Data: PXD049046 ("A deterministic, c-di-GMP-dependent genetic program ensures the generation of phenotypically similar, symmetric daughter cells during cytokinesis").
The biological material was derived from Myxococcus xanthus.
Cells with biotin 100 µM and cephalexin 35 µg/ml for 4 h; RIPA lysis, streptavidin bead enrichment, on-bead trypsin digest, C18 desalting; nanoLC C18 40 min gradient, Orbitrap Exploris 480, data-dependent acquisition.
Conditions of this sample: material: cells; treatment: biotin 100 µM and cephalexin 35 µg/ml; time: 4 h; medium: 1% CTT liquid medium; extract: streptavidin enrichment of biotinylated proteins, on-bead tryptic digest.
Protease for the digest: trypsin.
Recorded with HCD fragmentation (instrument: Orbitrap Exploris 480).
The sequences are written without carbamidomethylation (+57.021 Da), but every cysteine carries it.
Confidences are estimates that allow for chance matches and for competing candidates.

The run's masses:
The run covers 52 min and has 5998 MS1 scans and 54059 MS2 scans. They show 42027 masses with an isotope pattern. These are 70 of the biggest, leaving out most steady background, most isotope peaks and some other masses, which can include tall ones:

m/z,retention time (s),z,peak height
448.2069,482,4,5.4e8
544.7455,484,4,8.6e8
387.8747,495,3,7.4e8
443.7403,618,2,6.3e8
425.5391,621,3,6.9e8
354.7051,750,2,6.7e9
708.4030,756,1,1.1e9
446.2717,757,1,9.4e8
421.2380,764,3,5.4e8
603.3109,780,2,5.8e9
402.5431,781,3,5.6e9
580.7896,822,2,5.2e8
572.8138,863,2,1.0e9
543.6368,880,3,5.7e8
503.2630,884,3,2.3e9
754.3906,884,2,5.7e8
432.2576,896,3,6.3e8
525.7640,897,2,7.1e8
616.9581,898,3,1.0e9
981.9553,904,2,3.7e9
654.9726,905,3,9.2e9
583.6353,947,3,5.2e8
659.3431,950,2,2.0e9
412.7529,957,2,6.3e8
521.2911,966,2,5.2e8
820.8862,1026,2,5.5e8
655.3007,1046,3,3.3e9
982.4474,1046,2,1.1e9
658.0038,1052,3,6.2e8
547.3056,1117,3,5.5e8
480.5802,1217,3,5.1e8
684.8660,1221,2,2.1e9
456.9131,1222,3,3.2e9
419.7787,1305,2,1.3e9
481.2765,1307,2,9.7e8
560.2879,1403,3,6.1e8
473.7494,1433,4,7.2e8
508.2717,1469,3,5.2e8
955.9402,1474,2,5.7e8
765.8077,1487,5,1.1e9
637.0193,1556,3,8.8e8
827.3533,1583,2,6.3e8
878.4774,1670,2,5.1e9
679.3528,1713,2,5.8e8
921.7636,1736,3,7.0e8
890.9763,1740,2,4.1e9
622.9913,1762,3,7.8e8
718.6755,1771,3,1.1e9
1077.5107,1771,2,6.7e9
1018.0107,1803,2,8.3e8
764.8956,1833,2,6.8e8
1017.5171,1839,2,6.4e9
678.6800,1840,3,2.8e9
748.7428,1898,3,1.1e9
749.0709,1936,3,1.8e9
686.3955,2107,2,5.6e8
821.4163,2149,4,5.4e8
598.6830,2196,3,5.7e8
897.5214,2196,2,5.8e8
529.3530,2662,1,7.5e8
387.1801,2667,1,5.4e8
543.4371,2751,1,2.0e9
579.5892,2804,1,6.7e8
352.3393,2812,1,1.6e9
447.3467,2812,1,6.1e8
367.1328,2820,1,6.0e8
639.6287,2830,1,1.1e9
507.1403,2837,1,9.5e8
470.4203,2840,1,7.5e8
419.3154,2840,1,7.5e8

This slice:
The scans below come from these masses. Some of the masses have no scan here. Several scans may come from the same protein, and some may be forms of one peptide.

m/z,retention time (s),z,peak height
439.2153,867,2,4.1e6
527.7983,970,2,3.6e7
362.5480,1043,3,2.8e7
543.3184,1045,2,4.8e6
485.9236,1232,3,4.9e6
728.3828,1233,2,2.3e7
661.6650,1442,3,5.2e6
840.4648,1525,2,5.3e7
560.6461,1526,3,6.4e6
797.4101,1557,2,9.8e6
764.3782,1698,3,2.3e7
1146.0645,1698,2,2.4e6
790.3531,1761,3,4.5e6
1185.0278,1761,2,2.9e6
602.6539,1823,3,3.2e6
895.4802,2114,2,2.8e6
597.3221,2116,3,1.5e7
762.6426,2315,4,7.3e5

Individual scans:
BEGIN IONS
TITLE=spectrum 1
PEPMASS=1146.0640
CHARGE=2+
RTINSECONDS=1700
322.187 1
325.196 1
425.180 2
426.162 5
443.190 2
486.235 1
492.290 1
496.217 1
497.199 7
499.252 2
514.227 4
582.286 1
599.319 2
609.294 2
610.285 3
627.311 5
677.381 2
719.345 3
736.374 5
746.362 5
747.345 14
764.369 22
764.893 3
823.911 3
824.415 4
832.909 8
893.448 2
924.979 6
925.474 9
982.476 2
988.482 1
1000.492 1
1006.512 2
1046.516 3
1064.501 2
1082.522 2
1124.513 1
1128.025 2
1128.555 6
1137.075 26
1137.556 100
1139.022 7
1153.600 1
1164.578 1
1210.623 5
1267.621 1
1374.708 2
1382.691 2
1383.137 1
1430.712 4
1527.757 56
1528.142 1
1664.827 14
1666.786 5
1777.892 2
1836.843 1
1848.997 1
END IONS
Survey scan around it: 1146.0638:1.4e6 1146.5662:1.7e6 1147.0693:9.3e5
Assigned peaks: 492.290 = y4, 677.381 = y6, 893.448 = y8, 1153.600 = y10, 1210.623 = y11, 1430.712 = y13, 1527.757 = y14, 1664.827 = y15, 832.909 = y15++, 1777.892 = y16, 924.979 = y17++, 982.476 = y18++, 1046.516 = y20++, 443.190 = b5, 514.227 = b6, 627.311 = b7, 764.369 = b8, 823.911 = y15-H2O++, 824.415 = y15-NH3++, 425.180 = b5-H2O, 426.162 = b5-NH3, 496.217 = b6-H2O, 497.199 = b6-NH3, 609.294 = b7-H2O, 610.285 = b7-NH3, 746.362 = b8-H2O, 747.345 = b8-NH3, 486.235 = a6, 599.319 = a7, 736.374 = a8, 1137.075 = precursor-H2O++, 1137.556 = precursor-NH3++, 322.187 = AIH internal, 925.474 = y17++ isotope
Best candidate: QAGADAIHPGYGFLSENAAFVR
Conf.: confident
From: Propionyl-CoA carboxylase, alpha subunit (pccA, Q1DDA2)

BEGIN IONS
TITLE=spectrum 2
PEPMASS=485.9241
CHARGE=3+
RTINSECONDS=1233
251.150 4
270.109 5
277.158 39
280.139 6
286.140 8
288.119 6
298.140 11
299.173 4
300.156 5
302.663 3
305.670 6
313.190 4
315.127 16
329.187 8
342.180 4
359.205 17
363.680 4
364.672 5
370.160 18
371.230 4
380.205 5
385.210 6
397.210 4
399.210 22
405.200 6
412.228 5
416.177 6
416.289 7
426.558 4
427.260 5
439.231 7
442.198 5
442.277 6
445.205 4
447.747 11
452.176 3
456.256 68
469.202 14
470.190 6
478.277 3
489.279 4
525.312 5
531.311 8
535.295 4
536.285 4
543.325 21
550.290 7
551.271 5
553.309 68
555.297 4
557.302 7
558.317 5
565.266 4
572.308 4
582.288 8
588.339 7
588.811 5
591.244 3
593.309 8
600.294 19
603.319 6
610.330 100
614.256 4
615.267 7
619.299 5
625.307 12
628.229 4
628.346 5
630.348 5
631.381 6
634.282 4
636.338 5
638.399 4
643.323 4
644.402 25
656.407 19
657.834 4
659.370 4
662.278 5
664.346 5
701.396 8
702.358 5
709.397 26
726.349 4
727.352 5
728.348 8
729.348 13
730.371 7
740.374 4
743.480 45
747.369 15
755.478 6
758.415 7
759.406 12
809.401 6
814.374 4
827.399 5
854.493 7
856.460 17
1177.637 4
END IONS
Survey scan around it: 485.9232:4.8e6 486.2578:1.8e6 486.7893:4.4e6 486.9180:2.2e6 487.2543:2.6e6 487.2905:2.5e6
Assigned peaks: 359.205 = y3, 456.256 = y4, 553.309 = y5, 277.158 = y5++, 610.330 = y6, 305.670 = y6++, 709.397 = y7, 856.460 = y8, 288.119 = b3, 416.177 = b4, 600.294 = b6, 747.369 = b7, 342.180 = y3-NH3, 439.231 = y4-NH3, 535.295 = y5-H2O, 536.285 = y5-NH3, 593.309 = y6-NH3, 270.109 = b3-H2O, 469.202 = b5-H2O, 470.190 = b5-NH3, 582.288 = b6-H2O, 729.348 = b7-H2O, 572.308 = a6, 315.127 = ADQ internal
Best candidate: TADQAIFVGPPPSR
Conf.: confident
From: Propionyl-CoA carboxylase, alpha subunit (pccA, Q1DDA2)

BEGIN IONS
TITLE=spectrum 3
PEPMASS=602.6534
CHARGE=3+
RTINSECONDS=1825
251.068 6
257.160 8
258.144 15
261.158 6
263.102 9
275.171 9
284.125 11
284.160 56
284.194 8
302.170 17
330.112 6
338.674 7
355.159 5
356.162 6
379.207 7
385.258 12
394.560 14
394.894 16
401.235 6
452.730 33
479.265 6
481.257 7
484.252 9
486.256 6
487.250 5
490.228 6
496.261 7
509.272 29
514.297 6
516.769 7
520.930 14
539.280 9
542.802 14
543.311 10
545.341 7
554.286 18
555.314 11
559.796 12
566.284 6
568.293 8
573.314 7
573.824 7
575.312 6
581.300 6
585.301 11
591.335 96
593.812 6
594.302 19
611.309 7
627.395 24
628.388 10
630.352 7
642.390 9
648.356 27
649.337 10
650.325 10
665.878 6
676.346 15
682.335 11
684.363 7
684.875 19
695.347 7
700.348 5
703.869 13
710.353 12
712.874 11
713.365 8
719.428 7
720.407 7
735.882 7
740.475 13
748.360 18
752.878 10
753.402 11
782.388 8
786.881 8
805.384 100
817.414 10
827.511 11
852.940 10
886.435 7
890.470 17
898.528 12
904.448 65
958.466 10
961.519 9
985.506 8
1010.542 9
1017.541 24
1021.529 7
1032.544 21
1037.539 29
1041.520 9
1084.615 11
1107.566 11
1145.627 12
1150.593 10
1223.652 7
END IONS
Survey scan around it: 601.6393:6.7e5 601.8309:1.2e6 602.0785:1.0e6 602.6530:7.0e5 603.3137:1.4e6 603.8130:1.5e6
Assigned peaks: 275.171 = y2, 539.280 = y4, 676.346 = y5, 338.674 = y5++, 961.519 = y8, 481.257 = y8++, 1032.544 = y9, 516.769 = y9++, 1145.627 = y10, 573.314 = y10++, 257.160 = y2-H2O, 258.144 = y2-NH3, 379.207 = y6-H2O++, 302.170 = a3
Best candidate: LSEM(ox)ALLASVVHTYQK
Conf.: fairly confident
From: Propionyl-CoA carboxylase, alpha subunit (pccA, Q1DDA2)
Another precursor seems to contribute: STLVGHDTFTK (2+), giving 748.360 = y6, 805.384 = y7, 904.448 = y8, 958.466 = b9, 1017.541 = y9

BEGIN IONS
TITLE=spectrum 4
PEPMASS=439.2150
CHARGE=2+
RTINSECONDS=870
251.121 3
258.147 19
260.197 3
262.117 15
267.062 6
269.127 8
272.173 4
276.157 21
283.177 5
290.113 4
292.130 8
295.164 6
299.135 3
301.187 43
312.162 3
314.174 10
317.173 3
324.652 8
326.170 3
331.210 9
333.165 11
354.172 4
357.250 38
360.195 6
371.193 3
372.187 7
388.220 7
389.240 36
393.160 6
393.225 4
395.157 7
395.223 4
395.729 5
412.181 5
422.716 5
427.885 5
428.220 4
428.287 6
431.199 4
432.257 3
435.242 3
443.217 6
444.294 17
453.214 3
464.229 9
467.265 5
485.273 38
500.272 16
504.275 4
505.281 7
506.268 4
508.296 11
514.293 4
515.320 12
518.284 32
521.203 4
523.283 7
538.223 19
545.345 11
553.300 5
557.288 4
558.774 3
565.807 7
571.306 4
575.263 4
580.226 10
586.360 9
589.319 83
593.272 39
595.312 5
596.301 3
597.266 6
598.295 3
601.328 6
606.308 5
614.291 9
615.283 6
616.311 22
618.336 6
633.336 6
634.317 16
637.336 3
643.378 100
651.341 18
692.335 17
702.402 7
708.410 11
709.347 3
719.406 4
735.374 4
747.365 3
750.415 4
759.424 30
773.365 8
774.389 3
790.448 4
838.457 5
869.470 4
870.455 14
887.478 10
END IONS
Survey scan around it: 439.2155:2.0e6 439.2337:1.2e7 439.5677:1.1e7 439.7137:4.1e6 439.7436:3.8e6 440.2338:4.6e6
Assigned peaks: 301.187 = y3, 388.220 = y4, 485.273 = y5, 616.311 = y6, 262.117 = b2, 393.160 = b3, 283.177 = y3-H2O, 371.193 = y4-NH3, 467.265 = y5-H2O
Best candidate: NFMPSPGK
Conf.: fairly confident
From: Propionyl-CoA carboxylase, alpha subunit (pccA, Q1DDA2)
Another precursor seems to contribute: NADKQGLAELEK (3+), giving 276.157 = y2, 389.240 = y3, 518.284 = y4, 589.319 = y5, 614.291 = b6, 702.402 = y6, 759.424 = y7, 887.478 = y8

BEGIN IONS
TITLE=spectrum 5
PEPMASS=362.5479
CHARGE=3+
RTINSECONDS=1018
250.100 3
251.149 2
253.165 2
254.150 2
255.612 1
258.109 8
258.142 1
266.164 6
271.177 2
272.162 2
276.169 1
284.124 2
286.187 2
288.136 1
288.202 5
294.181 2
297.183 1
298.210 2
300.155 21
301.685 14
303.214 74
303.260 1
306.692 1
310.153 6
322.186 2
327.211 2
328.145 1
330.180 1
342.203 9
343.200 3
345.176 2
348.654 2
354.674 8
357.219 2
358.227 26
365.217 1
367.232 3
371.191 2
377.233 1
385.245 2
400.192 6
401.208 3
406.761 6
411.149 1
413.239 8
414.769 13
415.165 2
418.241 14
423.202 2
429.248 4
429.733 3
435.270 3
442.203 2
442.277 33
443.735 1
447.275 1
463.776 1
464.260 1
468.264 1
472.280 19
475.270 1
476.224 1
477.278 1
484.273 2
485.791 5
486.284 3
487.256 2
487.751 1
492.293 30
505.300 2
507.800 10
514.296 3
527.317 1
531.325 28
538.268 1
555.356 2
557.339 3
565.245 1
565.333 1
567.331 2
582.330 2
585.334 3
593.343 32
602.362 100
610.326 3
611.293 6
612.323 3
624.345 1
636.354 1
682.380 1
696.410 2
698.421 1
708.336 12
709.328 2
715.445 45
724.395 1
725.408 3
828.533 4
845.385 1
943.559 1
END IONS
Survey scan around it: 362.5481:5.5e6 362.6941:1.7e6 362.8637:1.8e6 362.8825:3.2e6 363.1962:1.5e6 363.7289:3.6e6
Assigned peaks: 303.214 = y2, 418.241 = y3, 531.325 = y4, 266.164 = y4++, 602.362 = y5, 301.685 = y5++, 715.445 = y6, 358.227 = y6++, 828.533 = y7, 414.769 = y7++, 943.559 = y8, 472.280 = y8++, 507.800 = y9++, 258.109 = b3, 371.191 = b4, 484.273 = b5, 286.187 = y2-NH3, 514.296 = y4-NH3, 585.334 = y5-NH3, 698.421 = y6-NH3, 343.200 = a4, 298.210 = LIA internal, 300.155 = ADL internal, 342.203 = DLI internal, 413.239 = ADLI internal
Best candidate: AADLIALDKR
Conf.: confident
From: Glu/Leu/Phe/Val dehydrogenase family protein (MXAN_4327, Q1D4C2)

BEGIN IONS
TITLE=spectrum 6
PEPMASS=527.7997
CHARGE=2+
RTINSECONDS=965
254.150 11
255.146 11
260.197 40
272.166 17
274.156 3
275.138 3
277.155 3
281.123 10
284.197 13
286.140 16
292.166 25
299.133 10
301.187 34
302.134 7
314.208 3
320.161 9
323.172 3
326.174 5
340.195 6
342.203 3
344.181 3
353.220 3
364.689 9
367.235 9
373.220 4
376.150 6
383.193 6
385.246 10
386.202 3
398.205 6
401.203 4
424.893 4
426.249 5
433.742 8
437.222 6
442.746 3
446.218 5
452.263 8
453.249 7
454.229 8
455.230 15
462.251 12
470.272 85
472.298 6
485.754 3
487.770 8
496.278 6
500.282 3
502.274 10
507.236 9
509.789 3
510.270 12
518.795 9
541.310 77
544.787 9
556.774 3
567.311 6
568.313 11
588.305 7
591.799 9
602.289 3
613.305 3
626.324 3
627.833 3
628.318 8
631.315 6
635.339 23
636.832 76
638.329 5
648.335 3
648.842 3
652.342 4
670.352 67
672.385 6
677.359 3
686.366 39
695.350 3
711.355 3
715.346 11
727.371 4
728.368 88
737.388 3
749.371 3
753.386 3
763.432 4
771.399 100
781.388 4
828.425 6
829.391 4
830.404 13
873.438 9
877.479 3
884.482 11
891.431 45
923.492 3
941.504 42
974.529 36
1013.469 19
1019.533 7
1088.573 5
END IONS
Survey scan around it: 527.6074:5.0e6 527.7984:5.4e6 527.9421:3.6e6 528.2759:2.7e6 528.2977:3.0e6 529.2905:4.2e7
Assigned peaks: 373.220 = y3, 470.272 = y4, 541.310 = y5, 670.352 = y6, 771.399 = y7, 386.202 = y7++, 884.482 = y8, 442.746 = y8++, 941.504 = y9, 284.197 = b3, 385.246 = b4, 255.146 = y2-NH3, 452.263 = y4-H2O, 453.249 = y4-NH3, 652.342 = y6-H2O, 753.386 = y7-H2O, 433.742 = y8-H2O++, 923.492 = y9-H2O, 462.251 = y9-H2O++, 367.235 = b4-H2O, 496.278 = b5-H2O, 567.311 = b6-H2O, 518.795 = precursor-H2O++, 302.134 = TEA internal, 326.174 = LTE-H2O internal, 344.181 = LTE internal, 401.203 = GLTE internal
Best candidate: LGLTEAPTPR
Conf.: confident
From: Propionyl-CoA carboxylase, alpha subunit (pccA, Q1DDA2)
Another precursor seems to contribute: GDIIYKYPENNVR (3+), giving 286.140 = b3, 502.274 = y4, 631.315 = y5, 728.368 = y6, 891.431 = y7, 1019.533 = y8

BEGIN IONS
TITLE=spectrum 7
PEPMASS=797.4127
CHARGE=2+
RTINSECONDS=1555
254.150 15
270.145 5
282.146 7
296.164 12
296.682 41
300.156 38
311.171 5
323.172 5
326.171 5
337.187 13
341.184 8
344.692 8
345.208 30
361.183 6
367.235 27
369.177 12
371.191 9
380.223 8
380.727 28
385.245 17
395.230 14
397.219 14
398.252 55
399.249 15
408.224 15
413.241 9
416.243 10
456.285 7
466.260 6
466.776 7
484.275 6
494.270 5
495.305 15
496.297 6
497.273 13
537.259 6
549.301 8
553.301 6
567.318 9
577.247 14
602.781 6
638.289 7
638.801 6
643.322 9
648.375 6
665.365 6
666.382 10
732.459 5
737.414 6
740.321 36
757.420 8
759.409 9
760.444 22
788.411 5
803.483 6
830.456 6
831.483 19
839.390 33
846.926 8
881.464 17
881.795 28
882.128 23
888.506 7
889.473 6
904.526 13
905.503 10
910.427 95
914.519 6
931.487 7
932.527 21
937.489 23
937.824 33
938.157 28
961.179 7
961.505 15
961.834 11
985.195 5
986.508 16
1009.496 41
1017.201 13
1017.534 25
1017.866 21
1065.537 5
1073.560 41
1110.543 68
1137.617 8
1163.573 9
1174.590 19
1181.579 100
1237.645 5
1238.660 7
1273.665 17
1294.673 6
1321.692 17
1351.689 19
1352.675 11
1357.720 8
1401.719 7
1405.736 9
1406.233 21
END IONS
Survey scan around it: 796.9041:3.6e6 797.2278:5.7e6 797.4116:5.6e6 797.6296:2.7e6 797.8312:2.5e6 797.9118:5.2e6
Assigned peaks: 361.183 = y3, 740.321 = y6, 839.390 = y7, 910.427 = y8, 1009.496 = y9, 1110.543 = y10, 1181.579 = y11, 1294.673 = y12, 1351.689 = y13, 300.156 = b3, 413.241 = b4, 484.275 = b5, 1163.573 = y11-H2O, 282.146 = b3-H2O, 395.230 = b4-H2O, 567.318 = b6-H2O, 666.382 = b7-H2O, 737.414 = b8-H2O, 385.245 = a4, 456.285 = a5, 788.411 = precursor-H2O++
Best candidate: ELGIATVAVYSEADR
Conf.: confident
From: Propionyl-CoA carboxylase, alpha subunit (pccA, Q1DDA2)

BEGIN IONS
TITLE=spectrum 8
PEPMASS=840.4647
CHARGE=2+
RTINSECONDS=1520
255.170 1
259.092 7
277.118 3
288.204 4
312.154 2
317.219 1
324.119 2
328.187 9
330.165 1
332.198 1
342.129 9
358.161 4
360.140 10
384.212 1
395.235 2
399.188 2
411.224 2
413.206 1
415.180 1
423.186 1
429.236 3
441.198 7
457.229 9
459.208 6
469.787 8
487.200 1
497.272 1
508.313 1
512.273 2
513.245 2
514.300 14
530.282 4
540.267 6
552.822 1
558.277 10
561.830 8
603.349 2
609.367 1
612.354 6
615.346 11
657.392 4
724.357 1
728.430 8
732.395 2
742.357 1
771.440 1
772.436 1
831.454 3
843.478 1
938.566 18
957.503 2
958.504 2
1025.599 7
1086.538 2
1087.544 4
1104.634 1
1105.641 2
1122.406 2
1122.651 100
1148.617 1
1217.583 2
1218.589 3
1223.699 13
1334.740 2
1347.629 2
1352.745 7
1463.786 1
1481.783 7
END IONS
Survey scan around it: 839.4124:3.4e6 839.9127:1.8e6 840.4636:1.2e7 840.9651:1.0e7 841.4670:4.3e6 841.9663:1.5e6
Assigned peaks: 288.204 = y2, 514.300 = y4, 615.346 = y5, 728.430 = y6, 938.566 = y8, 469.787 = y8++, 1025.599 = y9, 1122.651 = y10, 561.830 = y10++, 1223.699 = y11, 612.354 = y11++, 1352.745 = y12, 1481.783 = y13, 328.187 = b3, 457.229 = b4, 558.277 = b5, 742.357 = b7, 497.272 = y4-NH3, 1104.634 = y10-H2O, 552.822 = y10-H2O++, 603.349 = y11-H2O++, 1334.740 = y12-H2O, 1463.786 = y13-H2O, 732.395 = y13-H2O++, 540.267 = b5-H2O, 724.357 = b7-H2O, 1148.617 = b11-H2O, 429.236 = a4, 530.282 = a5, 831.454 = precursor-H2O++, 259.092 = EE internal, 342.129 = EET-H2O internal, 358.161 = VEE internal, 360.140 = EET internal, 415.180 = ETPS internal, 459.208 = VEET internal, 508.313 = PSPIL internal, 1105.641 = y10-H2O isotope
Best candidate: VVEETPSPILTPELR
Conf.: confident
From: Propionyl-CoA carboxylase, alpha subunit (pccA, Q1DDA2)
Another precursor seems to contribute: ALFEMEDANPGSVVAK (2+), giving 317.219 = y3, 332.198 = b3, 657.392 = y7, 771.440 = y8, 957.503 = y10, 1086.538 = y11, 1217.583 = y12

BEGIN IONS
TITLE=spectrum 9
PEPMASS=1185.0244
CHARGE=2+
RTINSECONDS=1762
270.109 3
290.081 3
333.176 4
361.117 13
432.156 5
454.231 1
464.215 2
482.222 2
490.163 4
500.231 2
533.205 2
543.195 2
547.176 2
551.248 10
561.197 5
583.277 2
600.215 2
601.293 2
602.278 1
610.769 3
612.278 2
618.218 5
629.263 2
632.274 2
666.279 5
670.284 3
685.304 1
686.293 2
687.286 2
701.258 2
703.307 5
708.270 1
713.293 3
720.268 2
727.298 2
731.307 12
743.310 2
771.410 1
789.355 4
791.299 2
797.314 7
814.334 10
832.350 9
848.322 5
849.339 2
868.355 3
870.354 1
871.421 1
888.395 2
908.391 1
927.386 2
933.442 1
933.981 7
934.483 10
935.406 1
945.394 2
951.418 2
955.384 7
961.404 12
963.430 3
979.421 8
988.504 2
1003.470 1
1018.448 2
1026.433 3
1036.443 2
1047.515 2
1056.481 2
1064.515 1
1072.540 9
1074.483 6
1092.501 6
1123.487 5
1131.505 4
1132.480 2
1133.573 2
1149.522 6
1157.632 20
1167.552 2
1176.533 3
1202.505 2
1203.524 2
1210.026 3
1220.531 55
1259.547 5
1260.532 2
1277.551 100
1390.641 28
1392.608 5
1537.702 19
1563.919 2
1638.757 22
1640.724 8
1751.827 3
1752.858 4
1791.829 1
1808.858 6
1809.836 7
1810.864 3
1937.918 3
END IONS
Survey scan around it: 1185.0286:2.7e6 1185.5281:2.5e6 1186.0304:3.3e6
Assigned peaks: 333.176 = y3, 464.215 = y4, 551.248 = y5, 666.279 = y6, 797.314 = y7, 868.355 = y8, 955.384 = y9, 1026.433 = y10, 1123.487 = y11, 1220.531 = y12, 610.769 = y12++, 1277.551 = y13, 1390.641 = y14, 1537.702 = y15, 1638.757 = y16, 1751.827 = y17, 1808.858 = y18, 1937.918 = y19, 361.117 = b3, 432.156 = b4, 561.197 = b5, 618.218 = b6, 731.307 = b7, 832.350 = b8, 979.421 = b9, 1092.501 = b10, 1149.522 = b11, 1202.505 = y12-H2O, 1259.547 = y13-H2O, 1260.532 = y13-NH3, 1791.829 = y18-NH3, 543.195 = b5-H2O, 600.215 = b6-H2O, 713.293 = b7-H2O, 814.334 = b8-H2O, 961.404 = b9-H2O, 1074.483 = b10-H2O, 1131.505 = b11-H2O, 533.205 = a5, 703.307 = a7, 1064.515 = a10, 1176.533 = precursor-NH3++, 290.081 = CE internal, 490.163 = CEAE internal
Best candidate: ACEAEGLTFIGPPASAMDSMGEK
Conf.: confident
From: Propionyl-CoA carboxylase, alpha subunit (pccA, Q1DDA2)

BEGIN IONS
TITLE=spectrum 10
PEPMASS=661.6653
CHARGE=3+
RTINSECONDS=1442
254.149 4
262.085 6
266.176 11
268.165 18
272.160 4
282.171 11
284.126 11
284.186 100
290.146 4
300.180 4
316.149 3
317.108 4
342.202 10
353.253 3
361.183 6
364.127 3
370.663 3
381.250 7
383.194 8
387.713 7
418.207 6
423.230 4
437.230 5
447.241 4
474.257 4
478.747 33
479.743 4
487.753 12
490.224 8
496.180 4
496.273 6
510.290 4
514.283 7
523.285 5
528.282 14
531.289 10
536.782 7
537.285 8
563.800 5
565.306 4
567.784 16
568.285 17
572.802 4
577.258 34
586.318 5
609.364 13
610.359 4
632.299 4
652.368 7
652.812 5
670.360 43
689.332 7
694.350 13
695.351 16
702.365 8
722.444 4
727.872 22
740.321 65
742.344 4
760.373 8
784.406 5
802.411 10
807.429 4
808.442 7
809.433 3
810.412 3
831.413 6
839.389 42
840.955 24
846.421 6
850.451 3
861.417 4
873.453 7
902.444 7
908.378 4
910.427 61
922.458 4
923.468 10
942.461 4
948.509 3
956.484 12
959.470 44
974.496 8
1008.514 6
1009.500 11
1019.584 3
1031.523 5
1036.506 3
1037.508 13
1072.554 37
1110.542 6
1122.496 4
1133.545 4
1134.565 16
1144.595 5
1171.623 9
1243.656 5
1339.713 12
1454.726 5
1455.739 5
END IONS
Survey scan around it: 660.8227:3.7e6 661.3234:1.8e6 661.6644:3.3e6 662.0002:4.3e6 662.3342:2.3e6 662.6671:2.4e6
Against scan 7, this peptide measures about 389.16 Da heavier. The peaks in common include that scan's y3, y6, y7, y8, y9 and y10. Shifted by that mass: scan 7's b3 to 689.332 (b6 here), b4 to 802.411 (b7 here), b5 to 873.453 (b8 here).
Assigned peaks: 290.146 = y2, 361.183 = y3, 490.224 = y4, 577.258 = y5, 740.321 = y6, 370.663 = y6++, 839.389 = y7, 910.427 = y8, 1009.500 = y9, 1110.542 = y10, 262.085 = b2, 632.299 = b5, 689.332 = b6, 802.411 = b7, 873.453 = b8, 437.230 = b8++, 974.496 = b9, 487.753 = b9++, 537.285 = b10++, 1144.595 = b11, 572.802 = b11++, 1243.656 = b12, 784.406 = b7-H2O, 956.484 = b9-H2O, 478.747 = b9-H2O++, 528.282 = b10-H2O++, 563.800 = b11-H2O++, 695.351 = b13-NH3++, 254.149 = ATV-H2O internal, 272.160 = ATV internal
Best candidate: TCKELGIATVAVYSEADR
Conf.: confident
From: Propionyl-CoA carboxylase, alpha subunit (pccA, Q1DDA2)
Another precursor seems to contribute: WPNDLYLQDR (2+), giving 418.207 = y3, 531.289 = y4, 694.350 = y5, 902.444 = b7, 922.458 = y7, 1036.506 = y8

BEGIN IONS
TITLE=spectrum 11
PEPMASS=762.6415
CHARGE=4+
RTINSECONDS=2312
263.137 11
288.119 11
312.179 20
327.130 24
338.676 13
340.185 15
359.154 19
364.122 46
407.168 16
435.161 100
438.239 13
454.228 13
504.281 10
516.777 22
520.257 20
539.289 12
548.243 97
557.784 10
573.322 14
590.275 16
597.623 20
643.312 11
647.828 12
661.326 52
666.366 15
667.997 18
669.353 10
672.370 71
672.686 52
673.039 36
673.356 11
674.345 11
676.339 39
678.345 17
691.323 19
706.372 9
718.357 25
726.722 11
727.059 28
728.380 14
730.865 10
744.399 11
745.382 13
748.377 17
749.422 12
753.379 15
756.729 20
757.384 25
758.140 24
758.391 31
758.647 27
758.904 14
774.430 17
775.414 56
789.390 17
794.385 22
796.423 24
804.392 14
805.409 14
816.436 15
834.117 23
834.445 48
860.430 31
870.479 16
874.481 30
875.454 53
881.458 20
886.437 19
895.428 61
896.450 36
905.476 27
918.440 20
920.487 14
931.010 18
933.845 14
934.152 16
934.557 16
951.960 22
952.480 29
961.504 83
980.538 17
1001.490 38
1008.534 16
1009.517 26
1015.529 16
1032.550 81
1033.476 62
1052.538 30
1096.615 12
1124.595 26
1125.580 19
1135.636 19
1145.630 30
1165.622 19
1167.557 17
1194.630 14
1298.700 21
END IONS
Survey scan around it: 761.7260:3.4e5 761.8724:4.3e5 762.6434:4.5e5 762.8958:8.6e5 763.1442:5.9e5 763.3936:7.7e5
Against scan 3, this peptide measures about 1241.60 Da heavier. Recurring here: that scan's y4, y5, y5++, y8, y9, y9++, y10 and y10++.
Assigned peaks: 438.239 = y3, 539.289 = y4, 676.339 = y5, 338.676 = y5++, 775.414 = y6, 874.481 = y7, 961.504 = y8, 1032.550 = y9, 516.777 = y9++, 1145.630 = y10, 573.322 = y10++, 672.370 = y18+++, 1165.622 = y21++, 796.423 = y22+++, 834.117 = y23+++, 364.122 = b3, 435.161 = b4, 548.243 = b5, 661.326 = b6, 718.357 = b7, 789.390 = b8, 918.440 = b9, 1033.476 = b10, 794.385 = b15++, 895.428 = b17++, 951.960 = b18++, 672.686 = b19+++, 758.391 = b22+++, 757.384 = y6-H2O, 1015.529 = y9-NH3, 1298.700 = y24-NH3++, 643.312 = b6-H2O, 886.437 = b17-H2O++, 407.168 = a4, 758.140 = precursor-H2O++++, 834.445 = y23+++ isotope
Best candidate: (pyro)-QHDALLGAEDPKLSEMALLASVVHTYQK
Conf.: confident
From: Propionyl-CoA carboxylase, alpha subunit (pccA, Q1DDA2)

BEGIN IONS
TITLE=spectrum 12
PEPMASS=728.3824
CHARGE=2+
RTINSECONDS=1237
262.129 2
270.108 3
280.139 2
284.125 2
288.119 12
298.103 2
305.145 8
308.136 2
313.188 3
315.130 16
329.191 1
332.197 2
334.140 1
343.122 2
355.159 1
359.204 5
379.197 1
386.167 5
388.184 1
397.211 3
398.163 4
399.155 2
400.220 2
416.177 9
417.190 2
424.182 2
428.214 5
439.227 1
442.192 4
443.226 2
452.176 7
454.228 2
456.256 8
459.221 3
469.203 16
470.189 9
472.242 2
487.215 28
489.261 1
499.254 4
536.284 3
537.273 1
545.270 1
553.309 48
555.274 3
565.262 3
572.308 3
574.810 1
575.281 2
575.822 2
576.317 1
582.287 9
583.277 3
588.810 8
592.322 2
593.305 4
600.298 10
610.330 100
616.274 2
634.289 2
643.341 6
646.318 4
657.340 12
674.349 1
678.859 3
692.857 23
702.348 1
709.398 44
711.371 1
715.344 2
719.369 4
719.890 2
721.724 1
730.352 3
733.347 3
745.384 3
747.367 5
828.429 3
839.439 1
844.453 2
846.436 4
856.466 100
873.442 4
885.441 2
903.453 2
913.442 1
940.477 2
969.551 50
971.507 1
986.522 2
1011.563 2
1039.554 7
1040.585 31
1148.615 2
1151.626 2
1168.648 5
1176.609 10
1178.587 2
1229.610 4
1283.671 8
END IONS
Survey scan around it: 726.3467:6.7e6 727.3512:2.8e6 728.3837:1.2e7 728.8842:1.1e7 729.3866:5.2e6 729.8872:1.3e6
The same neutral mass as scan 2, at another charge and at about the same time. The peaks in common include that scan's b6, b7, y3, y4, y5, y6, y7 and y8.
Assigned peaks: 359.204 = y3, 456.256 = y4, 553.309 = y5, 610.330 = y6, 709.398 = y7, 856.466 = y8, 969.551 = y9, 1040.585 = y10, 1168.648 = y11, 1283.671 = y12, 288.119 = b3, 416.177 = b4, 487.215 = b5, 600.298 = b6, 747.367 = b7, 846.436 = b8, 903.453 = b9, 439.227 = y4-NH3, 536.284 = y5-NH3, 592.322 = y6-H2O, 593.305 = y6-NH3, 839.439 = y8-NH3, 1151.626 = y11-NH3, 575.822 = y11-H2O++, 576.317 = y11-NH3++, 270.108 = b3-H2O, 398.163 = b4-H2O, 399.155 = b4-NH3, 469.203 = b5-H2O, 470.189 = b5-NH3, 582.287 = b6-H2O, 583.277 = b6-NH3, 828.429 = b8-H2O, 885.441 = b9-H2O, 1176.609 = b12-H2O, 388.184 = a4, 459.221 = a5, 719.369 = a7, 313.188 = QAI internal, 315.130 = ADQ internal, 332.197 = AIF internal, 379.197 = PPPS internal, 386.167 = ADQA internal, 428.214 = DQAI internal
Best candidate: TADQAIFVGPPPSR
Conf.: confident
From: Propionyl-CoA carboxylase, alpha subunit (pccA, Q1DDA2)

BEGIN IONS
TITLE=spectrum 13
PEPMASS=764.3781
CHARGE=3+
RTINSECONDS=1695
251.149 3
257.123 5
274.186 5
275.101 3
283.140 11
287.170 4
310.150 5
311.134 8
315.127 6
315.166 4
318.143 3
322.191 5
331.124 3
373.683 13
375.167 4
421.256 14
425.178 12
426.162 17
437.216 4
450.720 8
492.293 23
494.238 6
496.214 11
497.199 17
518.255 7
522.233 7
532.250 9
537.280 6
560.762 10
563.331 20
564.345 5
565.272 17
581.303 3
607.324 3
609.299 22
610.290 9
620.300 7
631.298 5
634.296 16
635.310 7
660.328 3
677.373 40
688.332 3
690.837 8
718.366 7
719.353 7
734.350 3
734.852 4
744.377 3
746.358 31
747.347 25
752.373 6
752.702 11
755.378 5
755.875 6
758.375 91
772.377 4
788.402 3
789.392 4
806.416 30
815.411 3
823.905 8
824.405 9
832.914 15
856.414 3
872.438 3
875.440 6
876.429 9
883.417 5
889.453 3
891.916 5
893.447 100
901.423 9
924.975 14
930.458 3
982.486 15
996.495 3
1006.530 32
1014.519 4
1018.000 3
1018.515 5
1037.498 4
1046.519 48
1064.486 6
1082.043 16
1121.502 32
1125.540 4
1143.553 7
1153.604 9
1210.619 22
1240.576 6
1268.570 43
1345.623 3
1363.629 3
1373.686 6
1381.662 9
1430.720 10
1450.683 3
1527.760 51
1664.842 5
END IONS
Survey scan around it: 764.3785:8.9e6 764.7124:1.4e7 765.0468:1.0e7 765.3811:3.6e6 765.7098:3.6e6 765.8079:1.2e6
The same neutral mass as scan 1, at another charge and at about the same time. The peaks in common include that scan's y10, y11, y13, y14, y15++, y17++, y18++ and y20++.
Assigned peaks: 274.186 = y2, 421.256 = y3, 492.293 = y4, 563.331 = y5, 677.373 = y6, 806.416 = y7, 893.447 = y8, 1006.530 = y9, 1153.604 = y10, 1210.619 = y11, 1373.686 = y12, 1430.720 = y13, 1527.760 = y14, 832.914 = y15++, 889.453 = y16++, 924.975 = y17++, 982.486 = y18++, 1018.000 = y19++, 1046.519 = y20++, 1082.043 = y21++, 257.123 = b3, 788.402 = y7-H2O, 789.392 = y7-NH3, 875.440 = y8-H2O, 876.429 = y8-NH3, 755.378 = y14-H2O++, 755.875 = y14-NH3++, 823.905 = y15-H2O++, 824.405 = y15-NH3++, 310.150 = b4-H2O, 311.134 = b4-NH3, 425.178 = b5-H2O, 426.162 = b5-NH3, 496.214 = b6-H2O, 497.199 = b6-NH3, 609.299 = b7-H2O, 610.290 = b7-NH3, 746.358 = b8-H2O, 747.347 = b8-NH3, 373.683 = b8-H2O++, 901.423 = b10-NH3, 450.720 = b10-H2O++, 1064.486 = b11-NH3, 532.250 = b11-H2O++, 1121.502 = b12-NH3, 560.762 = b12-H2O++, 1268.570 = b13-NH3, 634.296 = b13-H2O++, 1381.662 = b14-NH3, 690.837 = b14-H2O++, 734.350 = b15-H2O++, 734.852 = b15-NH3++, 891.916 = b18-NH3++, 758.375 = precursor-H2O+++, 251.149 = IH internal, 315.127 = ENA internal, 318.143 = PGY internal, 331.124 = SEN internal, 375.167 = PGYG internal, 437.216 = DAIH internal, 522.233 = PGYGF internal
Best candidate: QAGADAIHPGYGFLSENAAFVR
Conf.: confident
From: Propionyl-CoA carboxylase, alpha subunit (pccA, Q1DDA2)

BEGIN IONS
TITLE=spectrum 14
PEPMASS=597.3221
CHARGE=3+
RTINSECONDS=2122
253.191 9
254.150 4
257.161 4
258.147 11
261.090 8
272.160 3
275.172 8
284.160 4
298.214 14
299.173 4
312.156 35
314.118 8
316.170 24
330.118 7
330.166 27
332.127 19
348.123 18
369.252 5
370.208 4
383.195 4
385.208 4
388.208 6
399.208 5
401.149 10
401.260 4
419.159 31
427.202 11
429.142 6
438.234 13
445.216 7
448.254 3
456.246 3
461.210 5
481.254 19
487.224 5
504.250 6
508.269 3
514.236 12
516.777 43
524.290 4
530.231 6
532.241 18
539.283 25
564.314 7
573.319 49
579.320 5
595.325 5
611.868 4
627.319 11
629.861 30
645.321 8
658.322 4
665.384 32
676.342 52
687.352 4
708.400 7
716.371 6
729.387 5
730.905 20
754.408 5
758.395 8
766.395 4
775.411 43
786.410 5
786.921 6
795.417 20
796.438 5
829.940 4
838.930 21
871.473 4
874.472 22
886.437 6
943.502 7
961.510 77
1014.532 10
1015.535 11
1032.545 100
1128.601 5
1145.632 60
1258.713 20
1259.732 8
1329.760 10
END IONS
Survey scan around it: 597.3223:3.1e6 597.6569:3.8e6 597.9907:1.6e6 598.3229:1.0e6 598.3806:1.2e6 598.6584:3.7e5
Against scan 3, this peptide measures about 15.99 Da lighter. Recurring here: scan 3's y4, y5, y8, y8++, y9, y9++, y10 and y10++.
Assigned peaks: 275.172 = y2, 438.234 = y3, 539.283 = y4, 676.342 = y5, 775.411 = y6, 388.208 = y6++, 874.472 = y7, 961.510 = y8, 481.254 = y8++, 1032.545 = y9, 516.777 = y9++, 1145.632 = y10, 573.319 = y10++, 1258.713 = y11, 629.861 = y11++, 1329.760 = y12, 665.384 = y12++, 730.905 = y13++, 795.417 = y14++, 838.930 = y15++, 330.166 = b3, 461.210 = b4, 532.241 = b5, 645.321 = b6, 1015.535 = b10, 758.395 = b14++, 257.161 = y2-H2O, 258.147 = y2-NH3, 658.322 = y5-H2O, 943.502 = y8-H2O, 1014.532 = y9-H2O, 508.269 = y9-NH3++, 1128.601 = y10-NH3, 564.314 = y10-H2O++, 786.410 = y14-H2O++, 829.940 = y15-H2O++, 312.156 = b3-H2O, 514.236 = b5-H2O, 627.319 = b6-H2O, 504.250 = a5, 254.150 = LAS-H2O internal, 261.090 = EM internal, 272.160 = LAS internal, 298.214 = ALL internal, 314.118 = EMA-H2O internal, 316.170 = MAL internal, 332.127 = EMA internal, 348.123 = SEM internal, 369.252 = ALLA internal, 419.159 = SEMA internal, 530.231 = HTYQ internal
Best candidate: LSEMALLASVVHTYQK
Conf.: confident
From: Propionyl-CoA carboxylase, alpha subunit (pccA, Q1DDA2)

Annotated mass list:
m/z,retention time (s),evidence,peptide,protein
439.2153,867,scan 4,NFMPSPGK,pccA
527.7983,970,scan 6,LGLTEAPTPR,pccA
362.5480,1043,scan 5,AADLIALDKR,Glu/Leu/Phe/Val dehydrogenase family protein (Q1D4C2)
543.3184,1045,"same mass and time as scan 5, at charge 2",AADLIALDKR,Glu/Leu/Phe/Val dehydrogenase family protein (Q1D4C2)
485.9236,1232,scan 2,TADQAIFVGPPPSR,pccA
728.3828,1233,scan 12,TADQAIFVGPPPSR,pccA
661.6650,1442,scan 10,TCKELGIATVAVYSEADR,pccA
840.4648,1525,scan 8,VVEETPSPILTPELR,pccA
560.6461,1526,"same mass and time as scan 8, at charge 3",VVEETPSPILTPELR,pccA
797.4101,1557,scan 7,ELGIATVAVYSEADR,pccA
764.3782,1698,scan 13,QAGADAIHPGYGFLSENAAFVR,pccA
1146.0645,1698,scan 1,QAGADAIHPGYGFLSENAAFVR,pccA
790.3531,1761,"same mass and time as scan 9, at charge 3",ACEAEGLTFIGPPASAMDSMGEK,pccA
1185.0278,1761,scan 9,ACEAEGLTFIGPPASAMDSMGEK,pccA
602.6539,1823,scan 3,LSEM(ox)ALLASVVHTYQK,pccA
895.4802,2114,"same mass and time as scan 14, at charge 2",LSEMALLASVVHTYQK,pccA
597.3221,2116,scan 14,LSEMALLASVVHTYQK,pccA
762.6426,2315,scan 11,(pyro)-QHDALLGAEDPKLSEMALLASVVHTYQK,pccA

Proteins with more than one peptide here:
- Scans 1, 2, 3, 4, 6, 7, 8, 9, 10, 11, 12, 13 and 14: 10 peptides of Propionyl-CoA carboxylase, alpha subunit (pccA, Q1DDA2). These scans cover residues 22-39, 46-59, 74-118, 240-254, 323-332, 348-355 and 445-472 of its 505 residues.